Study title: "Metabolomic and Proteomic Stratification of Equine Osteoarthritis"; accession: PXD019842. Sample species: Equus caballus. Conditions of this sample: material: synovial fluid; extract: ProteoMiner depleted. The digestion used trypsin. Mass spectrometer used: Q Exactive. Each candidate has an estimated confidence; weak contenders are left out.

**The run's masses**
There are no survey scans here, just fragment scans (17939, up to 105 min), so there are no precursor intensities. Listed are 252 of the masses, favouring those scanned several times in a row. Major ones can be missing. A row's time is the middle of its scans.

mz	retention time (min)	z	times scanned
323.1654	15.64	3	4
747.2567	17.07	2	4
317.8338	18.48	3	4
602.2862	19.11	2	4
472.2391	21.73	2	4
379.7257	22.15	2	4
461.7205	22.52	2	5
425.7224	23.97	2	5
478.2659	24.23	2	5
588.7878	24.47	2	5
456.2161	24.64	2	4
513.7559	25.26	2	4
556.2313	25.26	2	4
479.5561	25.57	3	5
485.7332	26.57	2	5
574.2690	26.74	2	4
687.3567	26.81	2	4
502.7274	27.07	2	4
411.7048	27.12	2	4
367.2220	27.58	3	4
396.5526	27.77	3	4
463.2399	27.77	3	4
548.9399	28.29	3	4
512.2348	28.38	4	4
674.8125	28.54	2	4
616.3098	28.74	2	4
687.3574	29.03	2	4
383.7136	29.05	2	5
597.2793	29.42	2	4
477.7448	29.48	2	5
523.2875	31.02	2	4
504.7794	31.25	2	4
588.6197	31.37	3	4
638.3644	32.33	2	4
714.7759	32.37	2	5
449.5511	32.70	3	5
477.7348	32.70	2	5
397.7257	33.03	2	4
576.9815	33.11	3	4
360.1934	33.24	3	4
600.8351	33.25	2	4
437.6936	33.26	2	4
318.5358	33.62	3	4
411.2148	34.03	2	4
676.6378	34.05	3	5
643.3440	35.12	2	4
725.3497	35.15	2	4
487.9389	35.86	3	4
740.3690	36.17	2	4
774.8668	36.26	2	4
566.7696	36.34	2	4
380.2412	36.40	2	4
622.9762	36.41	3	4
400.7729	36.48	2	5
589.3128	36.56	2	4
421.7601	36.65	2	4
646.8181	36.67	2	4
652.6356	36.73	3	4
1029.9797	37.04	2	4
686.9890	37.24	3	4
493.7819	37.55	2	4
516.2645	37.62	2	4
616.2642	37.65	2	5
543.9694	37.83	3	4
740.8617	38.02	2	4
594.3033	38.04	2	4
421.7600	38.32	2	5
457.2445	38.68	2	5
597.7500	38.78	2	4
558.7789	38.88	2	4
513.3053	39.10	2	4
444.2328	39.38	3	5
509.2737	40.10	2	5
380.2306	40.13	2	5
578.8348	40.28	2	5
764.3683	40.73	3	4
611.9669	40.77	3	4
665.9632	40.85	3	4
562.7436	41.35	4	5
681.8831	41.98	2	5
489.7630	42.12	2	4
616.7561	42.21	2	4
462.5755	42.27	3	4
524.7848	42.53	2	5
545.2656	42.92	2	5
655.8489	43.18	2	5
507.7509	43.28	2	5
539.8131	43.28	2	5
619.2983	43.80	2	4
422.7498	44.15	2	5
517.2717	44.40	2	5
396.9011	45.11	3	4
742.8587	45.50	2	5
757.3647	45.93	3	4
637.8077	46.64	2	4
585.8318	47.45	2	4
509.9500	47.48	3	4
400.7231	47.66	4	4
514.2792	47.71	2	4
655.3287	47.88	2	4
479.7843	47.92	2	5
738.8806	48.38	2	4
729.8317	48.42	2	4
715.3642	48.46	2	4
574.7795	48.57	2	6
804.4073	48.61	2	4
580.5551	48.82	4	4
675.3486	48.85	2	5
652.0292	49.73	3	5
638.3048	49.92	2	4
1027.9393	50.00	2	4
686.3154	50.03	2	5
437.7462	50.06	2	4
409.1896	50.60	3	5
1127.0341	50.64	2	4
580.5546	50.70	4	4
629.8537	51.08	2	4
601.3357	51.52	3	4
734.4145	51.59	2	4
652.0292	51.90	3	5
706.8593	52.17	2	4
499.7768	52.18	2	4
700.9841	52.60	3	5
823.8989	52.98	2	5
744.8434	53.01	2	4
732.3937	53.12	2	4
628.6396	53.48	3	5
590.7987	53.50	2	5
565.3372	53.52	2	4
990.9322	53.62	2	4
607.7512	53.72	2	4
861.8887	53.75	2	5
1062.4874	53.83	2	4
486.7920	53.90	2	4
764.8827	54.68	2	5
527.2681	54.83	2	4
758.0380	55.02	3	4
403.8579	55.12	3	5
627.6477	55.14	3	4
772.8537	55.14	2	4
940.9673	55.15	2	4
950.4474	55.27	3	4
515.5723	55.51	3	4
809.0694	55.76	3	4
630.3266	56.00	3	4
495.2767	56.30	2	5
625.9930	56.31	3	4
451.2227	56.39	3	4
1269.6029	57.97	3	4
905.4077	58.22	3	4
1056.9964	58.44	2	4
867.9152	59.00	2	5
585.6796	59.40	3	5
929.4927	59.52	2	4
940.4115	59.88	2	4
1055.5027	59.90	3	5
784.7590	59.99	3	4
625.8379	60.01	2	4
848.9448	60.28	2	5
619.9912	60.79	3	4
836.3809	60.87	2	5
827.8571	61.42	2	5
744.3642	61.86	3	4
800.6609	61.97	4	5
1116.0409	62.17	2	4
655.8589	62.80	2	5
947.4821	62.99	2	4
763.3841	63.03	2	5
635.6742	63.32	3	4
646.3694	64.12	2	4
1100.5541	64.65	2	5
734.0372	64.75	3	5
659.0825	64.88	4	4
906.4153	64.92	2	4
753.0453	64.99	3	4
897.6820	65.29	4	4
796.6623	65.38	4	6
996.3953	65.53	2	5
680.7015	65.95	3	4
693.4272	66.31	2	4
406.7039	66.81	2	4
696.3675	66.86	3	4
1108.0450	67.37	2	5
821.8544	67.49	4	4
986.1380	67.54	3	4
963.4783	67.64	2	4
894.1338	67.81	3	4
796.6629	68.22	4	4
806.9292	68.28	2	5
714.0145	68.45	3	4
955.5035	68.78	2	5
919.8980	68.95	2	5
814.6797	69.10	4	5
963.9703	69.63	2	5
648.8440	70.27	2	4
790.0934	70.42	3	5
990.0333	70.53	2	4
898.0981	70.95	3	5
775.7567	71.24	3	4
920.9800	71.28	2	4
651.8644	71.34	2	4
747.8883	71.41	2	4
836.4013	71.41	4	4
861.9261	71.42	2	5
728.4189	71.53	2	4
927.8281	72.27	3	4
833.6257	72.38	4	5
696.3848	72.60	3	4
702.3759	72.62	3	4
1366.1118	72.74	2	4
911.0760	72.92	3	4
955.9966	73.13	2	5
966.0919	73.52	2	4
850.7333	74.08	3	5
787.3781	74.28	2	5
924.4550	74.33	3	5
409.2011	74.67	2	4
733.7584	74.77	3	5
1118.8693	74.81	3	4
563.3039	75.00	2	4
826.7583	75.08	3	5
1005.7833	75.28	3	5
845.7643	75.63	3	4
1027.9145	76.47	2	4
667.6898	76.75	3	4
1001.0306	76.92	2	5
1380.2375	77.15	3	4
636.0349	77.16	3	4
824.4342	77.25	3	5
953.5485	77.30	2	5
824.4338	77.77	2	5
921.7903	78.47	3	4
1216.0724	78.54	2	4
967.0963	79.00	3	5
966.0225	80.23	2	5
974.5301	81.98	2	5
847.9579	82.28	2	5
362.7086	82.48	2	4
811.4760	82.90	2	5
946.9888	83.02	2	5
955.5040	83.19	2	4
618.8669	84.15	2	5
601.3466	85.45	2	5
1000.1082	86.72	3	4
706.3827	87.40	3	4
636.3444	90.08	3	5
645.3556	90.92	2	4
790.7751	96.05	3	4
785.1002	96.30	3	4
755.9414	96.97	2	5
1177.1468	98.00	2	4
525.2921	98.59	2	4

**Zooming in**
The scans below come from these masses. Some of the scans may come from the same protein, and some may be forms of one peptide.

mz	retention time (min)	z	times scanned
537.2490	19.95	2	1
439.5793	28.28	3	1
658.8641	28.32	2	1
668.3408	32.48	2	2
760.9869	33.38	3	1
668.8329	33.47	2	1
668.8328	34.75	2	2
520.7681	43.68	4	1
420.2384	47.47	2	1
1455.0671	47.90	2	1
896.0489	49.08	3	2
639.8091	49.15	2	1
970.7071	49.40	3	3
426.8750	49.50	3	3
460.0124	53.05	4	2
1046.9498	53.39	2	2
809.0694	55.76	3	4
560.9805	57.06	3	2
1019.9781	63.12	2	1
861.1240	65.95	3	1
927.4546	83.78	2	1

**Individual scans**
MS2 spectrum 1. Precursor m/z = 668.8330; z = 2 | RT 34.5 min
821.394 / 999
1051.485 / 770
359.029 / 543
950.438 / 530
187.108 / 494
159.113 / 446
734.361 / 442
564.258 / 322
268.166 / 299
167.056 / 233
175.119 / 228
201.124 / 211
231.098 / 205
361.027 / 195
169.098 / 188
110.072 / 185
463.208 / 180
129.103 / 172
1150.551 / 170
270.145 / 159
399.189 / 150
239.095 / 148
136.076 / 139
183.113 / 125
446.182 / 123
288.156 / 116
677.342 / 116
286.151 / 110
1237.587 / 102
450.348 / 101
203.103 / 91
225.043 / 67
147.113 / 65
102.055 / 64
Proposed peptide: VSVTQ[Deamidated]SGLTC[Carbamidomethyl]QR (prob. 0.99)
Fragment ions: y1 (175.119); y3 (463.208); y4 (564.258); y5 (677.342); y6 (734.361); y7 (821.394); y8 (950.438); y9 (1051.485); y10 (1150.551); y11 (1237.587); b2 (187.108); y2-NH3 (286.151); y3-NH3 (446.182); b2-H2O (169.098); b3-H2O (268.166); a2 (159.113); int VT-H2O (183.113); int VT (201.124); int TQ[Deamidated]-CO (203.103); int TQ[Deamidated] (231.098); int SVT-H2O (270.145); int SVT (288.156)

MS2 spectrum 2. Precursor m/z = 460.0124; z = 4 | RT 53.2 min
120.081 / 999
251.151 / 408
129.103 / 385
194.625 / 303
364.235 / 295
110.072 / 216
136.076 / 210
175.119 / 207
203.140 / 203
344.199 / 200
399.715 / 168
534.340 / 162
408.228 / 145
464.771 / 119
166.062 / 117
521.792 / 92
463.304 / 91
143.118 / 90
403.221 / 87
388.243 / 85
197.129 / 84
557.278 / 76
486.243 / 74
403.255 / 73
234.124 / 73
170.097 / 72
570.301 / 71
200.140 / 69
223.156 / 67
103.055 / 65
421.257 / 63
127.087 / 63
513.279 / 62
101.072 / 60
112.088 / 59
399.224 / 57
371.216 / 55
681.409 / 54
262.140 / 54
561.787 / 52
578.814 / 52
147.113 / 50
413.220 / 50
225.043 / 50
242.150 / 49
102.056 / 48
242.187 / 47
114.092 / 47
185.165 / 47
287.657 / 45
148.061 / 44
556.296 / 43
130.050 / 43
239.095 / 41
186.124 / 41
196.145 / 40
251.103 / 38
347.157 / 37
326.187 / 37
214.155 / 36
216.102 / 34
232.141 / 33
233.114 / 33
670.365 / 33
Proposed peptide: IHLVAFNNLQLADGRR (prob. 0.99)
Fragment ions: y1 (175.119); y3 (388.243); y3++ (194.625); y5++ (287.657); y6++ (344.199); y7++ (408.228); y8++ (464.771); y9++ (521.792); y10++ (578.814); b2 (251.151); b3 (364.235); b4 (463.304); b5 (534.340); b6 (681.409); y3-NH3 (371.216); y4-NH3 (486.243); y5-H2O (556.296); y5-NH3 (557.278); y6-NH3 (670.365); y7-H2O++ (399.224); y7-NH3++ (399.715); y9-NH3++ (513.279); y10-NH3++ (570.301); a2 (223.156); int LQ-CO (214.155); int LQ (242.150); int HLVA (421.257); imm. Q (101.072); imm. H (110.072); imm. R-NH3 (112.088); imm. F (120.081)

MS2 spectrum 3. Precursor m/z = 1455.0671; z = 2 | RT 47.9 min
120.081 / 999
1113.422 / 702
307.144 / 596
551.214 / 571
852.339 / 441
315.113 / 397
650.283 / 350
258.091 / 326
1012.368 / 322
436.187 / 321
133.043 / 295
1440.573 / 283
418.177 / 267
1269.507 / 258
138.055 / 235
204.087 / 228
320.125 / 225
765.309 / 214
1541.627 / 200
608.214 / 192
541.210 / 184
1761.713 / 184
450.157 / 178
Proposed peptide: DGFQC[Carbamidomethyl]GPC[Carbamidomethyl]PEGYTGNGVTC[Carbamidomethyl]SDVDEC[Carbamidomethyl]K (prob. 0.99)
Fragment ions: y2 (307.144); y3 (436.187); y4 (551.214); y5 (650.283); y6 (765.309); y7 (852.339); y8 (1012.368); y9 (1113.422); y11 (1269.507); y13 (1440.573); y14 (1541.627); y16 (1761.713); b3 (320.125); b5 (608.214); y3-H2O (418.177); int PC[Carbamidomethyl] (258.091); int C[Carbamidomethyl]GP (315.113); int PC[Carbamidomethyl]PEG (541.210); imm. F (120.081); imm. C(cam) (133.043)

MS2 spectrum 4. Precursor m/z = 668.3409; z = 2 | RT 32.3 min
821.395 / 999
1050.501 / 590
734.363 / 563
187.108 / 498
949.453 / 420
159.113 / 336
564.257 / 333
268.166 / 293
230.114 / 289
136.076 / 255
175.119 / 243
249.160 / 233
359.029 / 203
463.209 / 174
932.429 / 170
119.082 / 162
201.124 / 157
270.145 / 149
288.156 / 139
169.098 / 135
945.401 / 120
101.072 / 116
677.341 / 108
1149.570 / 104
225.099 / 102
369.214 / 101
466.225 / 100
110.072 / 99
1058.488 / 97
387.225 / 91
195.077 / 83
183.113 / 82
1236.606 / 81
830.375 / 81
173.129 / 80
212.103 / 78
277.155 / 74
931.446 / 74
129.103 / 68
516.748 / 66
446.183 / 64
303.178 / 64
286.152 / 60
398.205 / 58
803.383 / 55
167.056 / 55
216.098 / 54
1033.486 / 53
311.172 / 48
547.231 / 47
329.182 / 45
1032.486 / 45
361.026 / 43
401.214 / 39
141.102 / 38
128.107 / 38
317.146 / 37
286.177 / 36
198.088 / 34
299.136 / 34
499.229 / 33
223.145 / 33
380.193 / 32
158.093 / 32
Compared with scan 1, this peptide measures about 0.98 Da lighter. The peaks in common include scan 1's b2, y1, y3, y4, y5, y6 and y7. Moved by the same mass: scan 1's y8 to 949.453, y9 to 1050.501, y10 to 1149.570, y11 to 1236.606.
Proposed peptide: VSVTQSGLTC[Carbamidomethyl]QR (prob. 0.99)
Fragment ions: y1 (175.119); y2 (303.178); y3 (463.209); y4 (564.257); y5 (677.341); y6 (734.363); y7 (821.395); y8 (949.453); y9 (1050.501); y10 (1149.570); y11 (1236.606); b2 (187.108); b3 (286.177); b4 (387.225); y1-NH3 (158.093); y2-NH3 (286.152); y3-NH3 (446.183); y4-NH3 (547.231); y7-H2O (803.383); y8-H2O (931.446); y8-NH3 (932.429); y8-H2O++ (466.225); y9-H2O (1032.486); y9-H2O++ (516.748); b2-H2O (169.098); b3-H2O (268.166); b4-H2O (369.214); a2 (159.113); int VT-CO (173.129); int VT-H2O (183.113); int QS-H2O (198.088); int VT (201.124); int TQ-H2O (212.103); int QS (216.098); int TQ (230.114); int SVT-H2O (270.145); int SVT (288.156); int TQS-H2O (299.136); int VTQ-H2O (311.172); int TQS (317.146); int VTQ (329.182); imm. Q (101.072); y9-H2O M+1 (1033.486)

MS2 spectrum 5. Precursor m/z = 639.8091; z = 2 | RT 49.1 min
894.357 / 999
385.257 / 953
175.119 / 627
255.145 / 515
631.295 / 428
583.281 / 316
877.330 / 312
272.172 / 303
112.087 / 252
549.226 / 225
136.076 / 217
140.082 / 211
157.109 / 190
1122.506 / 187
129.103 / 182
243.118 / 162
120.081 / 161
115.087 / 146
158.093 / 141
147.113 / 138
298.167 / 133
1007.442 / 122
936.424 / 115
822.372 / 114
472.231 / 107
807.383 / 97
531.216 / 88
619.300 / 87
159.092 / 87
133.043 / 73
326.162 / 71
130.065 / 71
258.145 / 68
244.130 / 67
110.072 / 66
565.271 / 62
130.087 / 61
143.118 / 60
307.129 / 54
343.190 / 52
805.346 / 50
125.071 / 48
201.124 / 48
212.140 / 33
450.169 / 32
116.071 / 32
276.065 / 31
Proposed peptide: RWEFC[Carbamidomethyl]DIPR (prob. 0.99)
Fragment ions: y1 (175.119); y2 (272.172); y3 (385.257); y6 (807.383); y7 (936.424); y8 (1122.506); b2 (343.190); b3 (472.231); b4 (619.300); b6 (894.357); b7 (1007.442); y1-H2O (157.109); y1-NH3 (158.093); y2-NH3 (255.145); b2-NH3 (326.162); b6-NH3 (877.330); precursor-NH3++ (631.295); int C[Carbamidomethyl]D (276.065); imm. R-NH3 (112.087); imm. F (120.081); imm. C(cam) (133.043); imm. W (159.092)

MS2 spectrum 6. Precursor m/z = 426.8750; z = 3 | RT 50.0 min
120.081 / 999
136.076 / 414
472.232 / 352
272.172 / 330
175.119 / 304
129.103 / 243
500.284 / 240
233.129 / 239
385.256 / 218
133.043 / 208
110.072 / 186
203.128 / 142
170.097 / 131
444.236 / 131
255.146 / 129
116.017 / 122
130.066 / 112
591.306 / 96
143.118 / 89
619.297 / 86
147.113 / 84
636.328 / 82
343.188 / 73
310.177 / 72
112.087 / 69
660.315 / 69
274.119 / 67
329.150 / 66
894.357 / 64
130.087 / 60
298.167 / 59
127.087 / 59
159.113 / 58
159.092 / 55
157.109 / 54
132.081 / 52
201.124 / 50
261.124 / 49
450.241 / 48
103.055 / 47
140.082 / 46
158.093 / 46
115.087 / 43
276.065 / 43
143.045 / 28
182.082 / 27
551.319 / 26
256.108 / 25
The same neutral mass as scan 5, in a different charge state. Shared peaks include scan 5's b2, b3, b4, b6, y1, y2 and y3.
Proposed peptide: RWEFC[Carbamidomethyl]DIPR (prob. 0.99)
Fragment ions: y1 (175.119); y2 (272.172); y3 (385.256); y4 (500.284); y5 (660.315); b2 (343.188); b3 (472.232); b4 (619.297); b6 (894.357); y1-H2O (157.109); y1-NH3 (158.093); y2-NH3 (255.146); a3 (444.236); a4 (591.306); int C[Carbamidomethyl]D (276.065); imm. R-NH3 (112.087); imm. F (120.081); imm. C(cam) (133.043); imm. W (159.092)

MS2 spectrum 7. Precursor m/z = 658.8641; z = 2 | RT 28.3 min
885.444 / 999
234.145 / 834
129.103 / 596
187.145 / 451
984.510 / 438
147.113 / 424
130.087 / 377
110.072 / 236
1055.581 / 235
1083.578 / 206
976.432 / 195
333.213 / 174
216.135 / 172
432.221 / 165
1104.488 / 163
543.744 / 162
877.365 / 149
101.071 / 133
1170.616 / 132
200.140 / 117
Proposed peptide: RVLNTEGDVVSK (prob. 0.90)
Fragment ions: y1 (147.113); y2 (234.145); y3 (333.213); b8 (885.444); b9 (984.510); b10 (1083.578); b11 (1170.616); y1-H2O (129.103); y1-NH3 (130.087); y2-H2O (216.135); a10 (1055.581)

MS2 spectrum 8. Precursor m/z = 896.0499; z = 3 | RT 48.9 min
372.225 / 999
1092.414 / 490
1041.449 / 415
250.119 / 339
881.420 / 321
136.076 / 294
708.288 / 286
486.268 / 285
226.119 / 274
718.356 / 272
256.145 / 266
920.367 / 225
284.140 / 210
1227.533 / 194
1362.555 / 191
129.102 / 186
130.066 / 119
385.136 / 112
Proposed peptide: NYC[Carbamidomethyl]RNPDGDVNGPWC[Carbamidomethyl]YTMNPQK (prob. 0.90)
Fragment ions: y3 (372.225); y4 (486.268); y6 (718.356); y7 (881.420); y8 (1041.449); y9 (1227.533); b5 (708.288); b7 (920.367); b9 (1092.414); b12 (1362.555); y1-H2O (129.102); a2 (250.119); int PQ (226.119); int PW-CO (256.145); int PW (284.140); int PDGD (385.136); imm. Y (136.076)

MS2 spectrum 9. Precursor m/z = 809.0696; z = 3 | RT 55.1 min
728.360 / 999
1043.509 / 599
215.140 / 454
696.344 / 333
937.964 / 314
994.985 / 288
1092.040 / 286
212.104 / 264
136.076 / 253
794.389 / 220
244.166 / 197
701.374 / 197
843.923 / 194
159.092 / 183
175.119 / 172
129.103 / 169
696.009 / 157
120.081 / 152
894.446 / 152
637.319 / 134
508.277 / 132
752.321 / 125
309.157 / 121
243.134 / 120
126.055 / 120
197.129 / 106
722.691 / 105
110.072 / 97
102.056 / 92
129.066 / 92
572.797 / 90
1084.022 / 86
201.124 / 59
Proposed peptide: EIPPNSTVQWEEASRPWVSGR (prob. 0.99)
Fragment ions: y1 (175.119); y6 (701.374); y9++ (508.277); y10++ (572.797); y11++ (637.319); y13++ (794.389); y14++ (843.923); y15++ (894.446); y16++ (937.964); y17++ (994.985); y18++ (1043.509); y18+++ (696.009); y19++ (1092.040); y19+++ (728.360); b2 (243.134); a1 (102.056); a2 (215.140); int TV (201.124); int PN (212.104); int PPN (309.157); imm. W (159.092); y18+++ M+1 (696.344)

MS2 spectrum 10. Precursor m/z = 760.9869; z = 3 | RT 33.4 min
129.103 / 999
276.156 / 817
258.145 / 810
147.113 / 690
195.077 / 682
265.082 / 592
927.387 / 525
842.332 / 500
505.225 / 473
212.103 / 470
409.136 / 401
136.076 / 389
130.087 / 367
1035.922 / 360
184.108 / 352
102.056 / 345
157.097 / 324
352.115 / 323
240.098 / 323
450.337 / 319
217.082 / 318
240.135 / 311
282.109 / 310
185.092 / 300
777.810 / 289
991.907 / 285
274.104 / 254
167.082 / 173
Proposed peptide: NPSEGLEENYC[Carbamidomethyl]RN[Deamidated]PDNDEK (prob. 0.45); else NPSEGLEEN[Deamidated]YC[Carbamidomethyl]RNPDNDEK (prob. 0.35)
The site of the modification is ambiguous.
Fragment ions under the best match: y1 (147.113); y2 (276.156); y4 (505.225); y12++ (777.810); y13++ (842.332); y15++ (927.387); y16++ (991.907); b2 (212.103); y1-H2O (129.103); y1-NH3 (130.087); y2-H2O (258.145); b2-NH3 (195.077); b3-NH3 (282.109); a2 (184.108); int PS-CO (157.097); int PS-H2O (167.082); int PS (185.092); int SE (217.082); int SEG (274.104); imm. E (102.056); imm. Y (136.076)

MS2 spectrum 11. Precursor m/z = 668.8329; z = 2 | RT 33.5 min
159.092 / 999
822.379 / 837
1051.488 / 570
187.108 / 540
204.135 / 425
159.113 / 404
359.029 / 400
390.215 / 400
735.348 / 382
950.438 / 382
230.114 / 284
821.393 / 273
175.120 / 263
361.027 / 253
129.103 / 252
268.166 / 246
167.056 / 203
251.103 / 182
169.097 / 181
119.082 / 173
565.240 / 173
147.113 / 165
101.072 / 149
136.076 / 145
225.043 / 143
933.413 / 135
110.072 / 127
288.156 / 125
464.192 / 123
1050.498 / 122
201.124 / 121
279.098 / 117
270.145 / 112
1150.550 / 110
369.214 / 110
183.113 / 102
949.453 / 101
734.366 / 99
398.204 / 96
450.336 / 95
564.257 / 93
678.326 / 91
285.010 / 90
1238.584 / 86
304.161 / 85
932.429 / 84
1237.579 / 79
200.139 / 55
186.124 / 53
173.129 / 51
Same precursor as scan 1. A modification may sit on another residue here, which would move the fragments between the two sites. Recurring here: scan 1's b2, y1, y8, y9, y10 and y11.
Proposed peptide: VSVTQSGLTC[Carbamidomethyl]Q[Deamidated]R (prob. 0.99)
Fragment ions: y1 (175.120); y2 (304.161); y3 (464.192); y4 (565.240); y5 (678.326); y6 (735.348); y7 (822.379); y8 (950.438); y9 (1051.488); y10 (1150.550); y11 (1237.579); b2 (187.108); y8-H2O (932.429); y8-NH3 (933.413); b2-H2O (169.097); b3-H2O (268.166); b4-H2O (369.214); a2 (159.113); int VT-CO (173.129); int VT-H2O (183.113); int VT (201.124); int TQ (230.114); int SVT-H2O (270.145); int SVT (288.156); imm. Q (101.072); y11 M+1 (1238.584)

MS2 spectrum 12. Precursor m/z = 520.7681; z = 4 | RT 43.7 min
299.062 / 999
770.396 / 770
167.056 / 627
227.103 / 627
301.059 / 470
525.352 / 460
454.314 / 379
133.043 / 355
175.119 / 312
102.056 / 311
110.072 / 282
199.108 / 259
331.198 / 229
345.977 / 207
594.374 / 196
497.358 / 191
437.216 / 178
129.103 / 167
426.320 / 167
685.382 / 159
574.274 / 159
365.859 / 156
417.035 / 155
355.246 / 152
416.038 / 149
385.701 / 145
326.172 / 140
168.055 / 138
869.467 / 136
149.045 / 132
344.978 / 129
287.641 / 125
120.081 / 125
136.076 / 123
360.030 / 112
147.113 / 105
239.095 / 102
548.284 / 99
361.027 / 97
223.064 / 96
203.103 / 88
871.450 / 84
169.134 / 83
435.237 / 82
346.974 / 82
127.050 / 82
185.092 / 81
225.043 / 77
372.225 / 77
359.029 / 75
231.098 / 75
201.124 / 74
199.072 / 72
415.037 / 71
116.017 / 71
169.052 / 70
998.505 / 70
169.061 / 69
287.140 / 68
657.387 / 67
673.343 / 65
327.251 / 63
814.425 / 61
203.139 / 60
Proposed peptide: RVVVAC[Carbamidomethyl]EGNPEVPVHFDR (prob. 0.99)
Fragment ions: y1 (175.119); y3 (437.216); y4 (574.274); y4++ (287.641); y5 (673.343); y6 (770.396); y6++ (385.701); y7 (869.467); y7++ (435.237); y8 (998.505); y9++ (548.284); y9+++ (365.859); b3 (355.246); b4 (454.314); b5 (525.352); b6 (685.382); b7 (814.425); b8 (871.450); a3 (327.251); a4 (426.320); a5 (497.358); a6 (657.387); int PEV (326.172); imm. E (102.056); imm. H (110.072); imm. F (120.081); imm. C(cam) (133.043)

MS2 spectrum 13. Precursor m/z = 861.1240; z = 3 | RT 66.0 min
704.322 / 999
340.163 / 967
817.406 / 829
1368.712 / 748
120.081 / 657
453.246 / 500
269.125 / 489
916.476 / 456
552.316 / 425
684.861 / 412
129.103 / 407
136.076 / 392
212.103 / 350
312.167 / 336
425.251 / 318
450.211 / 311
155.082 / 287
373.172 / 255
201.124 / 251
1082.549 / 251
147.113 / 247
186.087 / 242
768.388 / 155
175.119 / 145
Proposed peptide: LSDGGVGLSVGSAIPGGGALVLGQEQDK (prob. 0.90)
Fragment ions: y1 (147.113); y6 (704.322); y7 (817.406); y8 (916.476); y14 (1368.712); y14++ (684.861); b2 (201.124); b4 (373.172); y1-H2O (129.103); b9-H2O (768.388); b13-H2O (1082.549); int PG (155.082); int GQ (186.087); int PGG (212.103); int PGGG (269.125); int PGGGA (340.163); int PGGGAL (453.246)

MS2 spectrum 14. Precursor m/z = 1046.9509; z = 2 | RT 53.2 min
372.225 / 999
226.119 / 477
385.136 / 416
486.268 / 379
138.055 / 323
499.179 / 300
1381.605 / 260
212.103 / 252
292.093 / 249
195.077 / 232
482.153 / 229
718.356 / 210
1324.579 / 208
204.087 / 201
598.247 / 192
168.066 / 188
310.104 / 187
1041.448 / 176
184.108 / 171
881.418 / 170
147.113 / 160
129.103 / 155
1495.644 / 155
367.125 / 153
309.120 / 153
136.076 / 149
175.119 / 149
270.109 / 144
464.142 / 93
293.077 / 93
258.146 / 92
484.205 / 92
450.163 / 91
Against scan 8, the neutral mass is about 593.24 Da lighter. Recurring here: scan 8's y3, y4, y6, y7 and y8. Moved by the same mass: scan 8's b9 to 499.179 (b5 here).
Proposed peptide: NPDGDVNGPWC[Carbamidomethyl]YTMNPQK (prob. 0.99)
Fragment ions: y1 (147.113); y3 (372.225); y4 (486.268); y6 (718.356); y7 (881.418); y8 (1041.448); y10 (1324.579); y11 (1381.605); y12 (1495.644); b2 (212.103); b5 (499.179); b6 (598.247); y1-H2O (129.103); y2-NH3 (258.146); b2-NH3 (195.077); b3-H2O (309.120); b3-NH3 (310.104); b4-NH3 (367.125); b5-NH3 (482.153); a2 (184.108); int PQ (226.119); int PDG (270.109); int PDGD (385.136); int PDGDV (484.205); imm. Y (136.076)

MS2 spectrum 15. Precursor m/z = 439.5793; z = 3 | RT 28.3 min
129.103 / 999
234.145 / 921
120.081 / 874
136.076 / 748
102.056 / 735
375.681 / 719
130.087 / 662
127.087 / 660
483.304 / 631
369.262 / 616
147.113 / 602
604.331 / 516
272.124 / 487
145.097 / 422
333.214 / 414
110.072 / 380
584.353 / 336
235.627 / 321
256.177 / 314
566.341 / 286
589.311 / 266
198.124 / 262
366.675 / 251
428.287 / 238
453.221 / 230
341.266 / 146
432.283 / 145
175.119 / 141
Same neutral mass as scan 7, at another charge and at about the same time. The peaks in common include that scan's y1, y2 and y3.
Proposed peptide: RVLNTEGDVVSK (prob. 0.99)
Fragment ions: y1 (147.113); y2 (234.145); y3 (333.214); y4 (432.283); y6 (604.331); b2 (256.177); b3 (369.262); b4 (483.304); b5 (584.353); y1-H2O (129.103); y1-NH3 (130.087); b5-H2O (566.341); a3 (341.266); int GDV (272.124); imm. E (102.056)

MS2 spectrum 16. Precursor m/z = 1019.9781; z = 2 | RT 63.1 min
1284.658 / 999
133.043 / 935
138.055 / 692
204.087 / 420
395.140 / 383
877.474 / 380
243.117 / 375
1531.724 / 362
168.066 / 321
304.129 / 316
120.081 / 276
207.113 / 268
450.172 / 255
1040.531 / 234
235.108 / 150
Proposed peptide: SFC[Carbamidomethyl]LSC[Carbamidomethyl]PFYGTTTITGAR (prob. 0.90)
Fragment ions: y9 (877.474); y10 (1040.531); y12 (1284.658); y14 (1531.724); b2 (235.108); b3 (395.140); a2 (207.113); imm. F (120.081); imm. C(cam) (133.043)

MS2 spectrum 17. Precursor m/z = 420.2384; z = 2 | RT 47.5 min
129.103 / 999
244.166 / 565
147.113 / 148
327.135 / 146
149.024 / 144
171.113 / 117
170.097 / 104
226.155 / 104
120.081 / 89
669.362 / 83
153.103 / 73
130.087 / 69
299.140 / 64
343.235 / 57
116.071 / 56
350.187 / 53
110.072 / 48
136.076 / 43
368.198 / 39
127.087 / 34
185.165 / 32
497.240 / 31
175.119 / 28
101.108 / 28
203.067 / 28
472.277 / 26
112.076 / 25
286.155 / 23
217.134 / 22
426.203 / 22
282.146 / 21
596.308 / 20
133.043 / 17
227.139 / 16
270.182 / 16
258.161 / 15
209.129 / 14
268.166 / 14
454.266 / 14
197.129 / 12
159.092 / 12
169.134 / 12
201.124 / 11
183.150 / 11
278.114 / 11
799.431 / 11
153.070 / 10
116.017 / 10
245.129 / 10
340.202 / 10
Proposed peptide: GIYYVPK (prob. 0.95)
Fragment ions: y1 (147.113); y2 (244.166); y3 (343.235); y5 (669.362); b2 (171.113); b4 (497.240); b5 (596.308); y1-H2O (129.103); y1-NH3 (130.087); y2-H2O (226.155); y2-NH3 (227.139); b2-H2O (153.103); int YYV (426.203); imm. K (101.108); imm. Y (136.076)

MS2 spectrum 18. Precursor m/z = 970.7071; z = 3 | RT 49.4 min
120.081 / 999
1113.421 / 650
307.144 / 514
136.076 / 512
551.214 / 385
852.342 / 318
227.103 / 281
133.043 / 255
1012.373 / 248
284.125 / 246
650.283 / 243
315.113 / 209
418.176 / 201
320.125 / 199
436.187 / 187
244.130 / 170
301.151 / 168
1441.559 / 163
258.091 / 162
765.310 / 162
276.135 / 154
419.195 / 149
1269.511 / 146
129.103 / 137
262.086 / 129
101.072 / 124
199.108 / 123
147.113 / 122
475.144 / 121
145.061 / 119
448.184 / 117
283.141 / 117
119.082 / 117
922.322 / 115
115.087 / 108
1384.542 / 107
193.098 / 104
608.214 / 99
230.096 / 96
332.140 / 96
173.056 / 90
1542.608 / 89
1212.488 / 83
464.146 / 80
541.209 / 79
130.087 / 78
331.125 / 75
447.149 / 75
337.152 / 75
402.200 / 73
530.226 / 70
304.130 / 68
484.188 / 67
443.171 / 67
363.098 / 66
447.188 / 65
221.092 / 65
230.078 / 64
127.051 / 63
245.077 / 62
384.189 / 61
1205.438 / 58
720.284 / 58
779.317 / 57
Against scan 3, the neutral mass is about 0.98 Da heavier. Recurring here: that scan's y3, y4, y5, y6, y7, y8, y9 and y11. Shifted by that mass: that scan's y13 to 1441.559, y14 to 1542.608.
Proposed peptide: DGFQC[Carbamidomethyl]GPC[Carbamidomethyl]PEGYTGN[Deamidated]GVTC[Carbamidomethyl]SDVDEC[Carbamidomethyl]K (prob. 0.98)
Fragment ions: y1 (147.113); y2 (307.144); y3 (436.187); y4 (551.214); y5 (650.283); y6 (765.310); y7 (852.342); y8 (1012.373); y9 (1113.421); y10 (1212.488); y11 (1269.511); y12 (1384.542); y13 (1441.559); y14 (1542.608); b2 (173.056); b3 (320.125); b4 (448.184); b5 (608.214); b8 (922.322); b11 (1205.438); y1-H2O (129.103); y1-NH3 (130.087); y3-H2O (418.176); a2 (145.061); int GY-CO (193.098); int PE-CO (199.108); int GY (221.092); int PE (227.103); int GN[Deamidated]G (230.078); int PC[Carbamidomethyl]-CO (230.096); int DE (245.077); int PC[Carbamidomethyl] (258.091); int TC[Carbamidomethyl] (262.086); int FQ (276.135); int PEG (284.125); int C[Carbamidomethyl]GP (315.113); int TGN[Deamidated]G (331.125); int C[Carbamidomethyl]SD (363.098); int QC[Carbamidomethyl]GP (443.171); int PEGY (447.188); int TC[Carbamidomethyl]SD (464.146); int C[Carbamidomethyl]GPC[Carbamidomethyl] (475.144); int PC[Carbamidomethyl]PE (484.188); int PC[Carbamidomethyl]PEG (541.209); imm. Q (101.072); imm. F (120.081); imm. C(cam) (133.043); imm. Y (136.076)

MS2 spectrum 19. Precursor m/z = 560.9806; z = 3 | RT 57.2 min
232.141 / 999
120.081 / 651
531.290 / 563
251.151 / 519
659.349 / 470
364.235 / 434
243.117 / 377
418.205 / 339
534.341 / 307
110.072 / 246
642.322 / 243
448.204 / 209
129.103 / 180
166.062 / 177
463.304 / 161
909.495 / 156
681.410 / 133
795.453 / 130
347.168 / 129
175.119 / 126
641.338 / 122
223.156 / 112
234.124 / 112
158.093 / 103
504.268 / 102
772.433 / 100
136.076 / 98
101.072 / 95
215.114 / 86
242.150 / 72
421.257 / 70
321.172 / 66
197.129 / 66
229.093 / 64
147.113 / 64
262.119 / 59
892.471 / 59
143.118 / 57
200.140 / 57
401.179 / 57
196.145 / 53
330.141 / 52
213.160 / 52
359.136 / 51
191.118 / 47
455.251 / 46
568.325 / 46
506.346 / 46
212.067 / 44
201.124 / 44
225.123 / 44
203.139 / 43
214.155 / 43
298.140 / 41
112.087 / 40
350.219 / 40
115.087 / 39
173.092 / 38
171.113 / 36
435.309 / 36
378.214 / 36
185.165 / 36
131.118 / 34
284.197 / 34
Against scan 2, the neutral mass is about 156.10 Da lighter. Recurring here: that scan's b2, b3, b4, b5, b6 and y1. Shifted by that mass: that scan's y3 to 232.141 (y2 here).
Proposed peptide: IHLVAFNNLQLADGR (prob. 0.99)
Fragment ions: y1 (175.119); y2 (232.141); y3 (347.168); y4 (418.205); y5 (531.290); y6 (659.349); y7 (772.433); b2 (251.151); b3 (364.235); b4 (463.304); b5 (534.341); b6 (681.410); b7 (795.453); b8 (909.495); b8++ (455.251); y1-NH3 (158.093); y2-NH3 (215.114); y3-NH3 (330.141); y4-NH3 (401.179); y6-H2O (641.338); y6-NH3 (642.322); y6-H2O++ (321.172); b8-NH3 (892.471); a2 (223.156); a4 (435.309); a5 (506.346); int VA-CO (143.118); int VA (171.113); int LV-CO (185.165); int LV (213.160); int LQ-CO (214.155); int NN (229.093); int FN-CO (234.124); int LQ (242.150); int FN (262.119); int LVA (284.197); int HLV (350.219); int HLVA (421.257); imm. Q (101.072); imm. H (110.072); imm. R-NH3 (112.087); imm. F (120.081)

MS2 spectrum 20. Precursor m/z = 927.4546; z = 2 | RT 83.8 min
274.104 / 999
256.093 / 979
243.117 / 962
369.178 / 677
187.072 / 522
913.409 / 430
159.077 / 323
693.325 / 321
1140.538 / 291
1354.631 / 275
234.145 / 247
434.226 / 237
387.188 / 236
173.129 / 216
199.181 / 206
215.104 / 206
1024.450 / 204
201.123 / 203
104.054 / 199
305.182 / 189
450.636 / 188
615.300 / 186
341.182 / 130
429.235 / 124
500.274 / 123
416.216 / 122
Proposed peptide: DASLLDVVQGYMQQ[Deamidated]ASK (prob. 0.90); else DASLLDVVQGYMQ[Deamidated]QASK (prob. 0.05)
The site of the modification is ambiguous.
Fragment ions under the best match: y2 (234.145); y3 (305.182); y4 (434.226); y6 (693.325); y8 (913.409); y10 (1140.538); y12 (1354.631); b2 (187.072); b3 (274.104); b4 (387.188); b5 (500.274); b6 (615.300); y4-H2O (416.216); y9-NH3 (1024.450); b3-H2O (256.093); b4-H2O (369.178); a2 (159.077); int SL-CO (173.129); int SL (201.123); int DV (215.104); int SLLD (429.235); imm. M (104.054)

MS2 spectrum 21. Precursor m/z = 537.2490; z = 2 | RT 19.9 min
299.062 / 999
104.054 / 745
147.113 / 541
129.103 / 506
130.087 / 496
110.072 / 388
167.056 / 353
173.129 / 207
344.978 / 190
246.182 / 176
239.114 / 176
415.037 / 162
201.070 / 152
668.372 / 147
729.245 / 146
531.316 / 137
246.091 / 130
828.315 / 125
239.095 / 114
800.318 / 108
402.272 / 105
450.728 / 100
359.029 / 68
Proposed peptide: MNC[Carbamidomethyl]HEGVVK (prob. 0.99)
Fragment ions: y1 (147.113); y2 (246.182); y4 (402.272); y5 (531.316); y6 (668.372); b2 (246.091); b6 (729.245); b7 (828.315); y1-H2O (129.103); y1-NH3 (130.087); a7 (800.318); imm. M (104.054); imm. H (110.072)

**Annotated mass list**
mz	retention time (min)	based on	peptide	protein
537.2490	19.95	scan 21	MNC[Carbamidomethyl]HEGVVK	RNASE4
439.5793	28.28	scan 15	RVLNTEGDVVSK	QSOX1
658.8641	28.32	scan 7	RVLNTEGDVVSK	QSOX1
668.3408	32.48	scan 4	VSVTQSGLTC[Carbamidomethyl]QR	PLG
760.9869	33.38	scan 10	NPSEGLEENYC[Carbamidomethyl]RN[Deamidated]PDNDEK (only a guess)	PLG, if the peptide is right
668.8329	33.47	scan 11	VSVTQSGLTC[Carbamidomethyl]Q[Deamidated]R	PLG
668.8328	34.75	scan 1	VSVTQ[Deamidated]SGLTC[Carbamidomethyl]QR	PLG
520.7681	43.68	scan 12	RVVVAC[Carbamidomethyl]EGNPEVPVHFDR	RNASE4
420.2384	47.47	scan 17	GIYYVPK	APBB1IP
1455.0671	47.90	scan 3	DGFQC[Carbamidomethyl]GPC[Carbamidomethyl]PEGYTGNGVTC[Carbamidomethyl]SDVDEC[Carbamidomethyl]K	THBS4
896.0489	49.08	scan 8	NYC[Carbamidomethyl]RNPDGDVNGPWC[Carbamidomethyl]YTMNPQK	PLG
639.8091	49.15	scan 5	RWEFC[Carbamidomethyl]DIPR	PLG
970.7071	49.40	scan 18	DGFQC[Carbamidomethyl]GPC[Carbamidomethyl]PEGYTGN[Deamidated]GVTC[Carbamidomethyl]SDVDEC[Carbamidomethyl]K	THBS4
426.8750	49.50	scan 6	RWEFC[Carbamidomethyl]DIPR	PLG
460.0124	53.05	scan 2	IHLVAFNNLQLADGRR	THBS4
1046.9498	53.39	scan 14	NPDGDVNGPWC[Carbamidomethyl]YTMNPQK	PLG
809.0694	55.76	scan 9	EIPPNSTVQWEEASRPWVSGR	F13A1
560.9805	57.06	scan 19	IHLVAFNNLQLADGR	THBS4
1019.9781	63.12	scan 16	SFC[Carbamidomethyl]LSC[Carbamidomethyl]PFYGTTTITGAR	SVEP1
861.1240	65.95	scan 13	LSDGGVGLSVGSAIPGGGALVLGQEQDK	SVEP1
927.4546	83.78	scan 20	DASLLDVVQGYMQQ[Deamidated]ASK (site uncertain)	APOC3

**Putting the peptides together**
- Scans 1, 4, 5, 6, 8, 11 and 14: 4 peptides of Plasminogen (PLG, A0A9L0SQ87). These scans cover residues 320-328, 354-365 and 597-618 of its 878 residues. Scan 10 may belong here too.
- Scans 2, 3, 18 and 19: 3 peptides of Thrombospondin-4 (THBS4, F7E0P3). These scans cover residues 109-124 and 306-331 of its 961 residues.
- Scans 12 and 21: 2 peptides of Ribonuclease 4 (RNASE4, W0UVF5). These scans cover residues 97-105 and 130-147 of its 147 residues.
- Scans 13 and 16: 2 peptides of Sushi, von Willebrand factor type A, EGF and pentraxin domain-containing protein 1 (SVEP1, F6Z058). These scans cover residues 1137-1154 and 1531-1558 of its 3602 residues.